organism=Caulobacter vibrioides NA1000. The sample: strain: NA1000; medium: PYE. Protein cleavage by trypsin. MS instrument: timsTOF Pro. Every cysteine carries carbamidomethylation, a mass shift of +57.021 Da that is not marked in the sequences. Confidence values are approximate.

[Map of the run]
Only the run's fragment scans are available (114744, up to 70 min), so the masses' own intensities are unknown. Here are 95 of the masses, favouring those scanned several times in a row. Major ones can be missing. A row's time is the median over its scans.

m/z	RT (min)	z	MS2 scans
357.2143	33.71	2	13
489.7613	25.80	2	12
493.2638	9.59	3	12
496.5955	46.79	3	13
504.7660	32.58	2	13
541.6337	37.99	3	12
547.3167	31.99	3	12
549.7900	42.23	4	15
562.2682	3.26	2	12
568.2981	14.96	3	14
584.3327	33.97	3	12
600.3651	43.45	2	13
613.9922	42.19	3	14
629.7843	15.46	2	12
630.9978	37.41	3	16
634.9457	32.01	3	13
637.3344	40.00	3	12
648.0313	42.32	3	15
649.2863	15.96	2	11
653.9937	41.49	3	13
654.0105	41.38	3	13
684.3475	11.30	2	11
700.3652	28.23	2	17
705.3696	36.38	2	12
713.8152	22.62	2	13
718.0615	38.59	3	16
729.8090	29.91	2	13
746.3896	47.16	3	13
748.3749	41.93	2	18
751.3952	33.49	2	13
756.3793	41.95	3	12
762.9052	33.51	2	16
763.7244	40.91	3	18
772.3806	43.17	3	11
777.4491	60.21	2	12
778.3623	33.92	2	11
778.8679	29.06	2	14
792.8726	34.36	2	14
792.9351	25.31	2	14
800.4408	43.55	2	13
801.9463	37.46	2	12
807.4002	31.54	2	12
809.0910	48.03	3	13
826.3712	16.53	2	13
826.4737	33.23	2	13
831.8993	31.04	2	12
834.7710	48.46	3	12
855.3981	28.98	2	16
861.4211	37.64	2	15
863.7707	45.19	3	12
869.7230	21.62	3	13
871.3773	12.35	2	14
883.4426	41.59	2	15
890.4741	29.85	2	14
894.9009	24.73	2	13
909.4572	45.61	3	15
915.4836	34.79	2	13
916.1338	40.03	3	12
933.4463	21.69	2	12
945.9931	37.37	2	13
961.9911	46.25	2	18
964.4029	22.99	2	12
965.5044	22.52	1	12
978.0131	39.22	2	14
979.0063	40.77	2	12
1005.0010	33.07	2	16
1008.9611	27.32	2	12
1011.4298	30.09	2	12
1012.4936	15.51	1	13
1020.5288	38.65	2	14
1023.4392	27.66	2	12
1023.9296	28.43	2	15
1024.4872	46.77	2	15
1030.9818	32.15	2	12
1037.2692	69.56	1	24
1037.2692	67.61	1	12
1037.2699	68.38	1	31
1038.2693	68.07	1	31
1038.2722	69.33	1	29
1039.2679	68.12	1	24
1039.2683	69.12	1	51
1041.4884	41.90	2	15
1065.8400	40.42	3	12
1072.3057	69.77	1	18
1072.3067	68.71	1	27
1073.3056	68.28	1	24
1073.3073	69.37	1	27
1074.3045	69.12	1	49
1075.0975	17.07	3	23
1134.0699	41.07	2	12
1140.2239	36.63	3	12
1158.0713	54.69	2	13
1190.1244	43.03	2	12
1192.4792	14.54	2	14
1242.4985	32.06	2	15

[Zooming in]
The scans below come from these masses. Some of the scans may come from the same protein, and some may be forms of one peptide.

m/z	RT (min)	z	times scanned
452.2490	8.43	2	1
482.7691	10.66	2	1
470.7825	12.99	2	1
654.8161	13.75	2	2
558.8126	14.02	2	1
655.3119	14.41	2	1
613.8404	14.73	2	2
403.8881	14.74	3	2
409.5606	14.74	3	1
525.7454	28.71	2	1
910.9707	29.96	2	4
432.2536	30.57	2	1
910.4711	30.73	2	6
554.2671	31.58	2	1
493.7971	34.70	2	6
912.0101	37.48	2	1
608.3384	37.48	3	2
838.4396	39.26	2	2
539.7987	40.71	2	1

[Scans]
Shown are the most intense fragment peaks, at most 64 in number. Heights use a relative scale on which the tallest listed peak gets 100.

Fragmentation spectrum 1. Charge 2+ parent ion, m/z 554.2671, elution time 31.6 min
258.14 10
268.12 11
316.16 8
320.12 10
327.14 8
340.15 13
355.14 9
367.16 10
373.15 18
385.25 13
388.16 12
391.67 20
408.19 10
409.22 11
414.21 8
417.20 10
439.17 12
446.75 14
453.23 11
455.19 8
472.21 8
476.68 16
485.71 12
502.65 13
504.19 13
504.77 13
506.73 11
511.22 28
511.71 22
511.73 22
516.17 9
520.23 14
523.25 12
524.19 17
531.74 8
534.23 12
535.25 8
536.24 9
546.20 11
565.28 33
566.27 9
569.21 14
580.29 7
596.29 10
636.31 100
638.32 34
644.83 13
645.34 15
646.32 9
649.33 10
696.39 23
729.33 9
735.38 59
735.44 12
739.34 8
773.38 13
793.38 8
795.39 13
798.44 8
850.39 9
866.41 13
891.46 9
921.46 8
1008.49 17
Interpreted peaks: y3-NH3 (316.16) | b3-H2O (355.14) | b3 (373.15) | b4 (472.21) | y5 (565.28) | y6 (636.31) | y7 (735.38) | y8 (921.46)
Assignment: DAWVAMTSAR
Posterior probability: 90%
From: Glycosyltransferase (CCNA_01068, A0A0H3C787)

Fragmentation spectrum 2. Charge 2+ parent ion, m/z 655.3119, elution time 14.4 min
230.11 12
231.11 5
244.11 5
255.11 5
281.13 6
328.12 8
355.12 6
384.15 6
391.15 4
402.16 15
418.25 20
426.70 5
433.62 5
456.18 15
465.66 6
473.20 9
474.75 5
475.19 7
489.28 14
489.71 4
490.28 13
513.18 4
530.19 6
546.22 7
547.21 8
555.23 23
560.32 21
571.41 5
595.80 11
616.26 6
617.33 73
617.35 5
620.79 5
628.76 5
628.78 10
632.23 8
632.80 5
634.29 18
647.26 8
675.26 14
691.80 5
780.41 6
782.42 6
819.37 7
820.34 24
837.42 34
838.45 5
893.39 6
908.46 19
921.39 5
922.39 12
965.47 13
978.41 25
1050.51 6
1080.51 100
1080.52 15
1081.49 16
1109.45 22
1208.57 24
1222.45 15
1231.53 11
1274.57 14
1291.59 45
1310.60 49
Interpreted peaks: b2 (230.11) | b3-NH3 (328.12) | b4-H2O (384.15) | b4 (402.16) | y4 (418.25) | b5-NH3 (456.18) | b5 (473.20) | y5 (489.28) | b6-NH3 (513.18) | y6 (560.32) | y7 (617.33) | b7-H2O (675.26) | y8 (780.41) | y9 (837.42) | y10 (908.46) | y11 (965.47) | y12 (1080.51) | y13 (1208.57)
Assignment: TQN(+0.98)GAGYGAAGVSR
Posterior probability: 99%
From: Carboxypeptidase Q (CCNA_02627, A0A0H3CB13)

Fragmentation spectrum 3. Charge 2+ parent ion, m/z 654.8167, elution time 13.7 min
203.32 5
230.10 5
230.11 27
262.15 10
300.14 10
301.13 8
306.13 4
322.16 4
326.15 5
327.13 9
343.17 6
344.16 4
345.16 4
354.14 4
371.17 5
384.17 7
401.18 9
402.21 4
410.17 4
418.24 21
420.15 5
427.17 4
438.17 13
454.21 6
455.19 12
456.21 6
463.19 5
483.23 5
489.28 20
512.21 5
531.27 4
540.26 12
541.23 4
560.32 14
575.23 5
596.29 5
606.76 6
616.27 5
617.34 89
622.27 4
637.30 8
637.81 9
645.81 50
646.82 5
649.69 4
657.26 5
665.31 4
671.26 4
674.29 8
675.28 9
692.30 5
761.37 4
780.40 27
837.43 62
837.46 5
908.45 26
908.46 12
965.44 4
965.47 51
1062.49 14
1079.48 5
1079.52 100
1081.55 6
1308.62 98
Relative to scan 2, this peptide measures about 0.99 Da lighter. Shared peaks include that scan's y4, y5, y6, y7, y8, y9, y10 and y11. Moved by the same mass: scan 2's b4 to 401.18, y12 to 1079.52.
Interpreted peaks: b2 (230.11) | y2 (262.15) | b3-H2O (326.15) | b3-NH3 (327.13) | b3 (344.16) | b4 (401.18) | y4 (418.24) | b5-H2O (454.21) | b5-NH3 (455.19) | y5 (489.28) | b6-NH3 (512.21) | y12-H2O++ (531.27) | y12++ (540.26) | y6 (560.32) | y7 (617.34) | p-H2O++ (645.81) | b7-H2O (674.29) | b7-NH3 (675.28) | b7 (692.30) | y8 (780.40) | y9 (837.43) | y10 (908.46) | y11 (965.47) | y12-NH3 (1062.49) | y12 (1079.52) | p (1308.62)
Assignment: TQNGAGYGAAGVSR
Posterior probability: 99%
From: Carboxypeptidase Q (CCNA_02627, A0A0H3CB13)

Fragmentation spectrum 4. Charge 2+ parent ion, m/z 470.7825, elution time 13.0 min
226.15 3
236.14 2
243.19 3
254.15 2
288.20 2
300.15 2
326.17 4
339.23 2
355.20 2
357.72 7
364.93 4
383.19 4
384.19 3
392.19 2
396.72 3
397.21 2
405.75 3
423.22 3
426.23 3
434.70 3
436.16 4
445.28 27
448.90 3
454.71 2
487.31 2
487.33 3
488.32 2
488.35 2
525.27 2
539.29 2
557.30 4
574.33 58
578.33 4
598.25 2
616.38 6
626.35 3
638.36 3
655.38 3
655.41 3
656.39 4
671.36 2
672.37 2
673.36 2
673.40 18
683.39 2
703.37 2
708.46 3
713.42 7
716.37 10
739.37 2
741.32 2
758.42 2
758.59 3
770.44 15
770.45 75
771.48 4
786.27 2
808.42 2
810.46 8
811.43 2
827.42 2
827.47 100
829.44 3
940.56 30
Interpreted peaks: int. GPV (254.15) | int. PVE (326.17) | int. GPVE (383.19) | int. PVEA (397.21) | y4 (445.28) | y5-NH3 (557.30) | y5 (574.33) | b7 (638.36) | y6-H2O (655.38) | y6 (673.40) | y7 (770.45) | y8 (827.47) | p (940.56)
Assignment: IGPVEAAKR
Posterior probability: 99%
From: Carboxypeptidase Q (CCNA_02627, A0A0H3CB13)

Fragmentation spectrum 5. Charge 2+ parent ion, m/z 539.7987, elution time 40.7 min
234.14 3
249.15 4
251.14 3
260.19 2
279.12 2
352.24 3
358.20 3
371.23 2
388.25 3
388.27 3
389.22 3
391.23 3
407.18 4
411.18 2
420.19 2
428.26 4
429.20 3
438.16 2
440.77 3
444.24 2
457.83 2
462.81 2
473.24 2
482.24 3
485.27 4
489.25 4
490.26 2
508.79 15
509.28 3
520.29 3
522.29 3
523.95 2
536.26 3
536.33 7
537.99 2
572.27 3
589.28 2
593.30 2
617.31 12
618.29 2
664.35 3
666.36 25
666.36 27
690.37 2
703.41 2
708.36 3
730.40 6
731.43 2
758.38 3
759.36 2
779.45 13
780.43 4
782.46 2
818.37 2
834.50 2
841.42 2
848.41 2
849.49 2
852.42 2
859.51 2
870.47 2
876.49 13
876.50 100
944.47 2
Interpreted peaks: y2 (260.19) | y3-NH3 (371.23) | y3 (388.25) | int. FQI (389.22) | int. PLMF (489.25) | int. PLMFQ (617.31) | y5 (666.36) | int. PLMFQI (730.40) | y6 (779.45) | y7 (876.50)
Assignment: TTPLMFQIK
Posterior probability: 98%
From: DUF599 domain-containing protein (CCNA_01070, A0A0H3C5G8)

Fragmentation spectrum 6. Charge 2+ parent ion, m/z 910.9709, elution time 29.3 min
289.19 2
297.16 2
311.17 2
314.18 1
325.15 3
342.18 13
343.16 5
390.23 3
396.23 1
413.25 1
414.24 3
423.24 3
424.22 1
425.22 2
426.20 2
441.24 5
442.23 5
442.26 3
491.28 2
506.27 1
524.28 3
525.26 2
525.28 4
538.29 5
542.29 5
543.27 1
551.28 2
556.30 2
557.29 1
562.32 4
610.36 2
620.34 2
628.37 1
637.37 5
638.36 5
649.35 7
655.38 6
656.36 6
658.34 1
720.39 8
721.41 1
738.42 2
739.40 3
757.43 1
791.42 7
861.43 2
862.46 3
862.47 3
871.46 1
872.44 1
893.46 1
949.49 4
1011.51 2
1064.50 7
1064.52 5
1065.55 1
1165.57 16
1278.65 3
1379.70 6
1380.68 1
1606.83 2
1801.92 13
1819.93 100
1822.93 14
Interpreted peaks: b5-H2O (524.28) | b5 (542.29) | b6-H2O (637.37) | b6 (655.38) | b7-H2O (738.42) | y9 (1064.50) | y10 (1165.57) | y11 (1278.65) | p (1819.93)
Assignment: TPIVMLTANVFEDDVR picked at isotope +1
Posterior probability: 60%
Alternative assignments: another sequence or form (confidence 40%)
From: histidine kinase (CCNA_03088, A0A0H3CAQ8), if the peptide is right

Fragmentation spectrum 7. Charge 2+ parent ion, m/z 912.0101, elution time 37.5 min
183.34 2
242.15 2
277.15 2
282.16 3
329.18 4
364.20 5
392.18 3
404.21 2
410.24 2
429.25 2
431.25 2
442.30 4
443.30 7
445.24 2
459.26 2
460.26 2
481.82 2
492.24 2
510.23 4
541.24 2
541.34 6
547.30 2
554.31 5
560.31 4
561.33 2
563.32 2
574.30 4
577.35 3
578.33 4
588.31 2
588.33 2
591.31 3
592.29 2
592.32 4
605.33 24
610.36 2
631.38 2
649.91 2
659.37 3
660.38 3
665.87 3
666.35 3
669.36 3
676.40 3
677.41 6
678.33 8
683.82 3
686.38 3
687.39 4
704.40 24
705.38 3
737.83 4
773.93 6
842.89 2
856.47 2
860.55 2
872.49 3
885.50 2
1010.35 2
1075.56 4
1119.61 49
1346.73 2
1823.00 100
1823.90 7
Interpreted peaks: b2 (277.15) | int. SLQ (329.18) | y4 (442.30) | b4-H2O (459.26) | int. YSLQ (492.24) | y11++ (560.31) | b5 (605.33) | a6 (676.40) | b6-H2O (686.38) | b6 (704.40) | y15++ (773.93) | b8 (872.49) | y11 (1119.61) | y13 (1346.73) | p (1823.00)
Assignment: IYSLQVPAGSLDHPVVK
Posterior probability: 90%
From: Carboxypeptidase Q (CCNA_02627, A0A0H3CB13)

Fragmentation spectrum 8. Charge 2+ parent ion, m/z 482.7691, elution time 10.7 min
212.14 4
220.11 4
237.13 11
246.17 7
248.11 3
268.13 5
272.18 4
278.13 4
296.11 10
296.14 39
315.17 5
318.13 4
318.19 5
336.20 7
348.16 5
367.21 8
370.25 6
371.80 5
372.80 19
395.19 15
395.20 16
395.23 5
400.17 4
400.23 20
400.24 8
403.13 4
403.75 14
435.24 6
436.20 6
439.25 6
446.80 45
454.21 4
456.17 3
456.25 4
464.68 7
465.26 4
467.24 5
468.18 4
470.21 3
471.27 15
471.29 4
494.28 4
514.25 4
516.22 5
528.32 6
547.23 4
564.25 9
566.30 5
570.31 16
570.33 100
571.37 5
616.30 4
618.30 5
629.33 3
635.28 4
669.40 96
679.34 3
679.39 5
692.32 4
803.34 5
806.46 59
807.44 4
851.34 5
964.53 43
Interpreted peaks: int. HV (237.13) | y2 (272.18) | b3-H2O (278.13) | b3 (296.14) | int. HVV (336.20) | a4 (367.21) | b4 (395.20) | y4 (400.23) | y9++ (439.25) | y5 (471.27) | b5 (494.28) | y6 (570.33) | y7 (669.40) | y8 (806.46) | p (964.53)
Assignment: SAHVVAGAPR
Posterior probability: 99%
From: Glycosyltransferase (CCNA_01068, A0A0H3C787)

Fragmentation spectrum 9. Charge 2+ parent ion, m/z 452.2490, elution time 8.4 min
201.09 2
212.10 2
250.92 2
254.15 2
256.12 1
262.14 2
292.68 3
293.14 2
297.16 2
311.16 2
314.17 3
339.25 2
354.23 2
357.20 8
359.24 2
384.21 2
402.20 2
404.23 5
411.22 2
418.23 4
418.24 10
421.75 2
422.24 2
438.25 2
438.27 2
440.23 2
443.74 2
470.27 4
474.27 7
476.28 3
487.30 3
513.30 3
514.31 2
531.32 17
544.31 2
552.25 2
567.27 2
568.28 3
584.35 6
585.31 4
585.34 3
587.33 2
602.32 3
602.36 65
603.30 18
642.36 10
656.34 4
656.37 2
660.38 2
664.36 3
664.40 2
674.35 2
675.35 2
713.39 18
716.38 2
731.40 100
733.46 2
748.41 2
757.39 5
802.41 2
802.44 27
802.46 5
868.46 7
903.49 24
Interpreted peaks: int. AE (201.09) | y2 (262.14) | y5-H2O++ (292.68) | y6-H2O++ (357.20) | y3 (418.24) | p-NH3++ (443.74) | int. EALR (470.27) | y4 (531.32) | y5-H2O (584.35) | y5-NH3 (585.34) | y5 (602.36) | b6 (642.36) | y6-H2O (713.39) | y6 (731.40) | b7 (757.39) | y7 (802.44) | p (903.49)
Assignment: TAEALRDK
Posterior probability: 99%
From: Carboxypeptidase Q (CCNA_02627, A0A0H3CB13)

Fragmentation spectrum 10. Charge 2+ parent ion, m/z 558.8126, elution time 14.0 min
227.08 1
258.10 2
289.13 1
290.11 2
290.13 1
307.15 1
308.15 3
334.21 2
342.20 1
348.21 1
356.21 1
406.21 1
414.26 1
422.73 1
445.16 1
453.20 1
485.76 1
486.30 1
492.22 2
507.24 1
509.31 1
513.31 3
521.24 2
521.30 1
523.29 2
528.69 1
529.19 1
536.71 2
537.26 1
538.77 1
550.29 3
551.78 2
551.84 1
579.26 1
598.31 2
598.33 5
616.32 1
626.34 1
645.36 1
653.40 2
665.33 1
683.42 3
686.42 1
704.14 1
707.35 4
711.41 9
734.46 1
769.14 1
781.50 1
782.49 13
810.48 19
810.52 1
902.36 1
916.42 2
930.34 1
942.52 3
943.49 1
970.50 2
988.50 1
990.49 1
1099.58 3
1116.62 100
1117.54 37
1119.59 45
Interpreted peaks: y2-H2O (289.13) | y2-NH3 (290.11) | y2 (307.15) | b7++ (356.21) | y3 (406.21) | b9++ (485.76) | y9++ (523.29) | b6 (598.33) | a7 (683.42) | b7 (711.41) | a8 (782.49) | b8 (810.48) | a9 (942.52) | b9 (970.50) | p (1116.62)
Assignment: ATRPATLVCK
Posterior probability: 90%
From: Glycosyltransferase (CCNA_01068, A0A0H3C787)

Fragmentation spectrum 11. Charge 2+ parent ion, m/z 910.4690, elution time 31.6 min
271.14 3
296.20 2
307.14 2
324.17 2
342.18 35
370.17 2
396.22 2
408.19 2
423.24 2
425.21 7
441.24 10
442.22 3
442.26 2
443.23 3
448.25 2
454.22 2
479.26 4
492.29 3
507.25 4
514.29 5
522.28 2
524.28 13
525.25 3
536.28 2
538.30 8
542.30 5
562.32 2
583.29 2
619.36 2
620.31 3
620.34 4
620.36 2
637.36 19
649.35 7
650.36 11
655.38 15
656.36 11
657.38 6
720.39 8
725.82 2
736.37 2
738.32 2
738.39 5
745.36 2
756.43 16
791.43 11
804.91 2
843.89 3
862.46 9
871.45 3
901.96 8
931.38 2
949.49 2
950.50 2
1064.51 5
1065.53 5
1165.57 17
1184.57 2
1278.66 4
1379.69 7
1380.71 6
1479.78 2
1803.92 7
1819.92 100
Interpreted peaks: none
Assignment: no reliable match

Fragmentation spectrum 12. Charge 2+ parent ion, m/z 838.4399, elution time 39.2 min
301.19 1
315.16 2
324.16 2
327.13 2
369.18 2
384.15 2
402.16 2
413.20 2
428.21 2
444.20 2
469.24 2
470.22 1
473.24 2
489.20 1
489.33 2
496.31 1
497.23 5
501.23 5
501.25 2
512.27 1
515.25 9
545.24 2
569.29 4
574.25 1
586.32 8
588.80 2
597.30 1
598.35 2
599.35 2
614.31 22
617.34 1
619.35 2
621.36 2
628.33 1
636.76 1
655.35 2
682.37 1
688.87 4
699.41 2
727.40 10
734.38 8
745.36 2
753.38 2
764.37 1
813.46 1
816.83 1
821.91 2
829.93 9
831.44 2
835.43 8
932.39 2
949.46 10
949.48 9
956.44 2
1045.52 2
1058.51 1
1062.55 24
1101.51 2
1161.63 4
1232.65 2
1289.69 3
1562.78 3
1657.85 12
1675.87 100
Interpreted peaks: b4-H2O (369.18) | b5 (444.20) | b6-H2O (497.23) | b6 (515.25) | a7 (586.32) | b7 (614.31) | y5 (619.35) | y13++ (688.87) | b8 (727.40) | y6 (734.38) | y14++ (753.38) | p-NH3++ (829.93) | y7 (835.43) | y8 (949.48) | y9-NH3 (1045.52) | y9 (1062.55) | y10 (1161.63) | y11 (1232.65) | y12 (1289.69) | y15 (1562.78) | p (1675.87)
Assignment: IGESGAVLNTDMTVIR
Posterior probability: 99%
From: DUF599 domain-containing protein (CCNA_01070, A0A0H3C5G8)

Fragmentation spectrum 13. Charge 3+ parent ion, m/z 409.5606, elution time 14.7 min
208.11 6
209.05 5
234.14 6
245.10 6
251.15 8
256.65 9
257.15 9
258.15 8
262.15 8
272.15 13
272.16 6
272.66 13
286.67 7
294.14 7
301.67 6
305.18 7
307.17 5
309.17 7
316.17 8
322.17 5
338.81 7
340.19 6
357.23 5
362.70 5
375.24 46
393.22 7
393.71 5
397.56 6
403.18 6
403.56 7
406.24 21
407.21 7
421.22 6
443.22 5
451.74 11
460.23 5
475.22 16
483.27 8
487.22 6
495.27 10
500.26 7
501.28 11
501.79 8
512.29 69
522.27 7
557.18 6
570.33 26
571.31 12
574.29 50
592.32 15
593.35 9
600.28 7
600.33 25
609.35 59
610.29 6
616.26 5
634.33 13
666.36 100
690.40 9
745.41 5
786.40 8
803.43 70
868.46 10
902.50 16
Interpreted peaks: b2-H2O (208.11) | int. HL (251.15) | y4++ (256.65) | y2 (262.15) | b5-H2O++ (272.16) | y5++ (305.18) | b3-H2O (307.17) | y3-H2O (357.23) | y3 (375.24) | y7-H2O++ (393.22) | y7-NH3++ (393.71) | p-H2O+++ (403.56) | b4-H2O (406.24) | y8++ (451.74) | b9++ (483.27) | y4-NH3 (495.27) | y9++ (501.28) | y4 (512.29) | y5-NH3 (592.32) | b6-H2O (600.33) | y5 (609.35) | y6 (666.36) | y7-NH3 (786.40) | y7 (803.43) | y8 (902.50)
Assignment: QPVVHGPHLSR
Posterior probability: 99%
From: DUF599 domain-containing protein (CCNA_01070, A0A0H3C5G8)

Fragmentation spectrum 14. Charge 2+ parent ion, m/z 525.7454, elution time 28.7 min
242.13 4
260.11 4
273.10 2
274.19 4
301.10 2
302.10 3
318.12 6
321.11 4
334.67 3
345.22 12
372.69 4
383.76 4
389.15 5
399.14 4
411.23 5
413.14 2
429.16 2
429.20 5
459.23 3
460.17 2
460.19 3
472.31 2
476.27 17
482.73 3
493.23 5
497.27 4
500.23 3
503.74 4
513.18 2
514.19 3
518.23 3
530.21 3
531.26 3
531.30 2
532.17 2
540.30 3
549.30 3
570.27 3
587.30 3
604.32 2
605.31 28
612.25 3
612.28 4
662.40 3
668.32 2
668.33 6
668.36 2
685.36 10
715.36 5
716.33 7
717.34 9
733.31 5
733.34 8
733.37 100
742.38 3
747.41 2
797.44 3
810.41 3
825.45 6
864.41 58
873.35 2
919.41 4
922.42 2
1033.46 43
Interpreted peaks: y2 (274.19) | b2 (318.12) | y3 (345.22) | int. MQE (389.15) | b3-NH3 (429.16) | y4-NH3 (459.23) | int. QEMA (460.19) | y4 (476.27) | y5-H2O (587.30) | y5 (605.31) | y6-H2O (715.36) | y6-NH3 (716.33) | y6 (733.37) | y7 (864.41)
Assignment: WMQEMAVR
Posterior probability: 99%
From: DUF599 domain-containing protein (CCNA_01070, A0A0H3C5G8)

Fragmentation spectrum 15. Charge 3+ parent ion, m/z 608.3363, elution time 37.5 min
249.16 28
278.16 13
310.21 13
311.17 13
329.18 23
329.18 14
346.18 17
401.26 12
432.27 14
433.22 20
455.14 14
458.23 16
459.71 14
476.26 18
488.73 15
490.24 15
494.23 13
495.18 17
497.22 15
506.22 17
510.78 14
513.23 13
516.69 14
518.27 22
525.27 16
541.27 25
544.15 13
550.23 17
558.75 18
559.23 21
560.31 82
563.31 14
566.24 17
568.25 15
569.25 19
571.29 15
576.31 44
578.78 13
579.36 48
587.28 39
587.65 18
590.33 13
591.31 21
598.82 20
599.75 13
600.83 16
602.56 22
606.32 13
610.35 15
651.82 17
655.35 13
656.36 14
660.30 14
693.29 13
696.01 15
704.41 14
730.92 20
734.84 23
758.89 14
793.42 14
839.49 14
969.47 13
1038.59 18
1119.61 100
The same neutral mass as scan 7, at another charge and at about the same time. Recurring here: that scan's b6, y11 and y11++.
Interpreted peaks: a2 (249.16) | b3-H2O (346.18) | y9++ (476.26) | y11++ (560.31) | y5 (579.36) | y12-H2O++ (600.83) | b6 (704.41) | y11 (1119.61)
Assignment: IYSLQVPAGSLDHPVVK
Posterior probability: 60%
Alternative assignments: another sequence or form (confidence 40%)
From: Carboxypeptidase Q (CCNA_02627, A0A0H3CB13), if the peptide is right

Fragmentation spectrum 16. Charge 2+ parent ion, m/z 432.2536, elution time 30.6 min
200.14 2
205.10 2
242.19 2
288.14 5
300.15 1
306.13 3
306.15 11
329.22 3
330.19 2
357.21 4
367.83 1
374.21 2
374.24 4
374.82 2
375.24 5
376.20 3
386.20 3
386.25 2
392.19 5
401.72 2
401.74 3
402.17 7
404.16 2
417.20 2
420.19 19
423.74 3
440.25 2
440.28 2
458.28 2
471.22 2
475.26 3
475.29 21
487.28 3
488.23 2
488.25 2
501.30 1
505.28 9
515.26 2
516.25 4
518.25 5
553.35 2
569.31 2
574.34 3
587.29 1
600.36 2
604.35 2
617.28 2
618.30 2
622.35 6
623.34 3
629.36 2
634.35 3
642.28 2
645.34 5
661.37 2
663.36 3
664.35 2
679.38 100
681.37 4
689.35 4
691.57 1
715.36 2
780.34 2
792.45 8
Interpreted peaks: int. GF (205.10) | y3-NH3 (357.21) | y3 (374.24) | int. GFTN (420.19) | p-NH3++ (423.74) | y4 (475.29) | b6-NH3 (587.29) | y5 (622.35) | y6-H2O (661.37) | y6 (679.38) | y7 (792.45)
Assignment: ALGFTNIK
Posterior probability: 99%
From: Carboxypeptidase Q (CCNA_02627, A0A0H3CB13)

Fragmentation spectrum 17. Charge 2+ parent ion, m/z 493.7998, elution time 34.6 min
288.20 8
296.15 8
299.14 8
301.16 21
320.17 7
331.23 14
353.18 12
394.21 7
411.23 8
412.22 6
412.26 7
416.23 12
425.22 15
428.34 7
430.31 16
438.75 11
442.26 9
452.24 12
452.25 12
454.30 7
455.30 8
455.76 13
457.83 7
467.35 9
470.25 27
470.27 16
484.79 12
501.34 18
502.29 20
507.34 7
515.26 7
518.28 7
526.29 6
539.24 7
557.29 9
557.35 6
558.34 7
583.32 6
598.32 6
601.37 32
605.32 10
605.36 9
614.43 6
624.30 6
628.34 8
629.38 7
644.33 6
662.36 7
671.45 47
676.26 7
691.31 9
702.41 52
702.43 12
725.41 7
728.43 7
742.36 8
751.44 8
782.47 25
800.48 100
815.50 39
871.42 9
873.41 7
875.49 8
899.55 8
Interpreted peaks: y3 (331.23) | y4 (430.31) | p-H2O++ (484.79) | y5 (501.34) | b6 (557.29) | y6 (614.43) | y7 (671.45) | b8-H2O (751.44) | y8-H2O (782.47) | y8 (800.48) | y9 (899.55)
Assignment: SVEGLAVLAK
Posterior probability: 99%
From: DUF599 domain-containing protein (CCNA_01070, A0A0H3C5G8)
Probable second peptide in the scan: TAITVVDLR, charge 2, m/z 494.29; its peaks: y2 (288.20) | y4 (502.29) | y5 (601.37) | y6 (702.41) | y7 (815.50)

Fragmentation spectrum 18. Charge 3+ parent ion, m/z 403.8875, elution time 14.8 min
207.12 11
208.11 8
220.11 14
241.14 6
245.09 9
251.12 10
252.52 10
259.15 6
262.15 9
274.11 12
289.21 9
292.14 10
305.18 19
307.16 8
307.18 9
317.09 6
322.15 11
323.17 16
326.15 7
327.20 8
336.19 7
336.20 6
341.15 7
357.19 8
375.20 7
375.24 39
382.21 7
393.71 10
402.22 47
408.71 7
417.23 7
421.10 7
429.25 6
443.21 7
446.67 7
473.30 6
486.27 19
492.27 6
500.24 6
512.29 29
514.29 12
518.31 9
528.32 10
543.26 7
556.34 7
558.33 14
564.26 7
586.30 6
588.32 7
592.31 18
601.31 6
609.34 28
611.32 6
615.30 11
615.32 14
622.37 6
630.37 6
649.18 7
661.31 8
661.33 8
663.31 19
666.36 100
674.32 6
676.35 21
Relative to scan 13, this peptide measures about 17.02 Da lighter. Shared peaks include that scan's y2, y3, y4, y5, y5++ and y6.
Interpreted peaks: y2 (262.15) | y5++ (305.18) | int. VVH (336.20) | y3 (375.24) | y7++ (402.22) | y4 (512.29) | y5-NH3 (592.31) | b6 (601.31) | y5 (609.34) | y6 (666.36)
Assignment: (-17.03)-QPVVHGPHLSR
Posterior probability: 99%
From: DUF599 domain-containing protein (CCNA_01070, A0A0H3C5G8)

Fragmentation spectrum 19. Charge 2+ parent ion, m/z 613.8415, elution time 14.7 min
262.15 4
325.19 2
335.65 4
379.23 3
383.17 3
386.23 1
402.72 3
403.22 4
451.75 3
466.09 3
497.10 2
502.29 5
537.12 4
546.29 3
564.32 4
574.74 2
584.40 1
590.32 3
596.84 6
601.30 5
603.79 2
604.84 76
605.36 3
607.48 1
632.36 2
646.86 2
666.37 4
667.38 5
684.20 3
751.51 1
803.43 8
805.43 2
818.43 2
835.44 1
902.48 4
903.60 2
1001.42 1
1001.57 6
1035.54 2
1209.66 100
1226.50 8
Same neutral mass as scan 13, at another charge and at about the same time. The peaks in common include that scan's y2, y6, y7 and y8++.
Interpreted peaks: y2 (262.15) | b3 (325.19) | y8++ (451.75) | b6-NH3 (601.30) | p-H2O++ (604.84) | y6 (666.37) | y7 (803.43) | y9 (1001.57) | b10-NH3 (1035.54)
Assignment: QPVVHGPHLSR
Posterior probability: 99%
From: DUF599 domain-containing protein (CCNA_01070, A0A0H3C5G8)

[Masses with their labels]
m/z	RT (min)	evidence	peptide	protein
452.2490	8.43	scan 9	TAEALRDK	Carboxypeptidase Q (A0A0H3CB13)
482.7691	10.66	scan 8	SAHVVAGAPR	Glycosyltransferase (A0A0H3C787)
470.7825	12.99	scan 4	IGPVEAAKR	Carboxypeptidase Q (A0A0H3CB13)
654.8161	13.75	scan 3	TQNGAGYGAAGVSR	Carboxypeptidase Q (A0A0H3CB13)
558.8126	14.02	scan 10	ATRPATLVCK	Glycosyltransferase (A0A0H3C787)
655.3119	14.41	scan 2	TQN(+0.98)GAGYGAAGVSR	Carboxypeptidase Q (A0A0H3CB13)
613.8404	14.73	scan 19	QPVVHGPHLSR	DUF599 domain-containing protein (A0A0H3C5G8)
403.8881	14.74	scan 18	(-17.03)-QPVVHGPHLSR	DUF599 domain-containing protein (A0A0H3C5G8)
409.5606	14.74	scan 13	QPVVHGPHLSR	DUF599 domain-containing protein (A0A0H3C5G8)
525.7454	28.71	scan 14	WMQEMAVR	DUF599 domain-containing protein (A0A0H3C5G8)
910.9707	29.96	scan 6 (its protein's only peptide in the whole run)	TPIVMLTANVFEDDVR picked at isotope +1 (uncertain)	histidine kinase (A0A0H3CAQ8), if the peptide is right (rests on one peptide)
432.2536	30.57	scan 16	ALGFTNIK	Carboxypeptidase Q (A0A0H3CB13)
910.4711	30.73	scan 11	unknown	-
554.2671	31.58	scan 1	DAWVAMTSAR	Glycosyltransferase (A0A0H3C787)
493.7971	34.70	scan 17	SVEGLAVLAK	DUF599 domain-containing protein (A0A0H3C5G8)
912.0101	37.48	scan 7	IYSLQVPAGSLDHPVVK	Carboxypeptidase Q (A0A0H3CB13)
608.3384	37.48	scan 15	IYSLQVPAGSLDHPVVK (uncertain)	Carboxypeptidase Q (A0A0H3CB13), if the peptide is right
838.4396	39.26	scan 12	IGESGAVLNTDMTVIR	DUF599 domain-containing protein (A0A0H3C5G8)
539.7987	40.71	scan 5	TTPLMFQIK	DUF599 domain-containing protein (A0A0H3C5G8)

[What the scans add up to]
- Scans 1, 8 and 10: 3 peptides of Glycosyltransferase (CCNA_01068, A0A0H3C787). These scans cover residues 19-28, 259-268 and 416-425 of its 429 residues.
- Scans 2, 3, 4, 7, 9 and 16: 5 peptides of Carboxypeptidase Q (CCNA_02627, A0A0H3CB13). These scans cover residues 28-35, 76-83, 160-173, 175-183 and 355-371 of its 467 residues. Scan 15 may belong here too.
- Scans 5, 12, 13, 14, 17, 18 and 19: 5 peptides of DUF599 domain-containing protein (CCNA_01070, A0A0H3C5G8). These scans cover residues 26-41, 44-51, 95-113 and 229-239 of its 249 residues.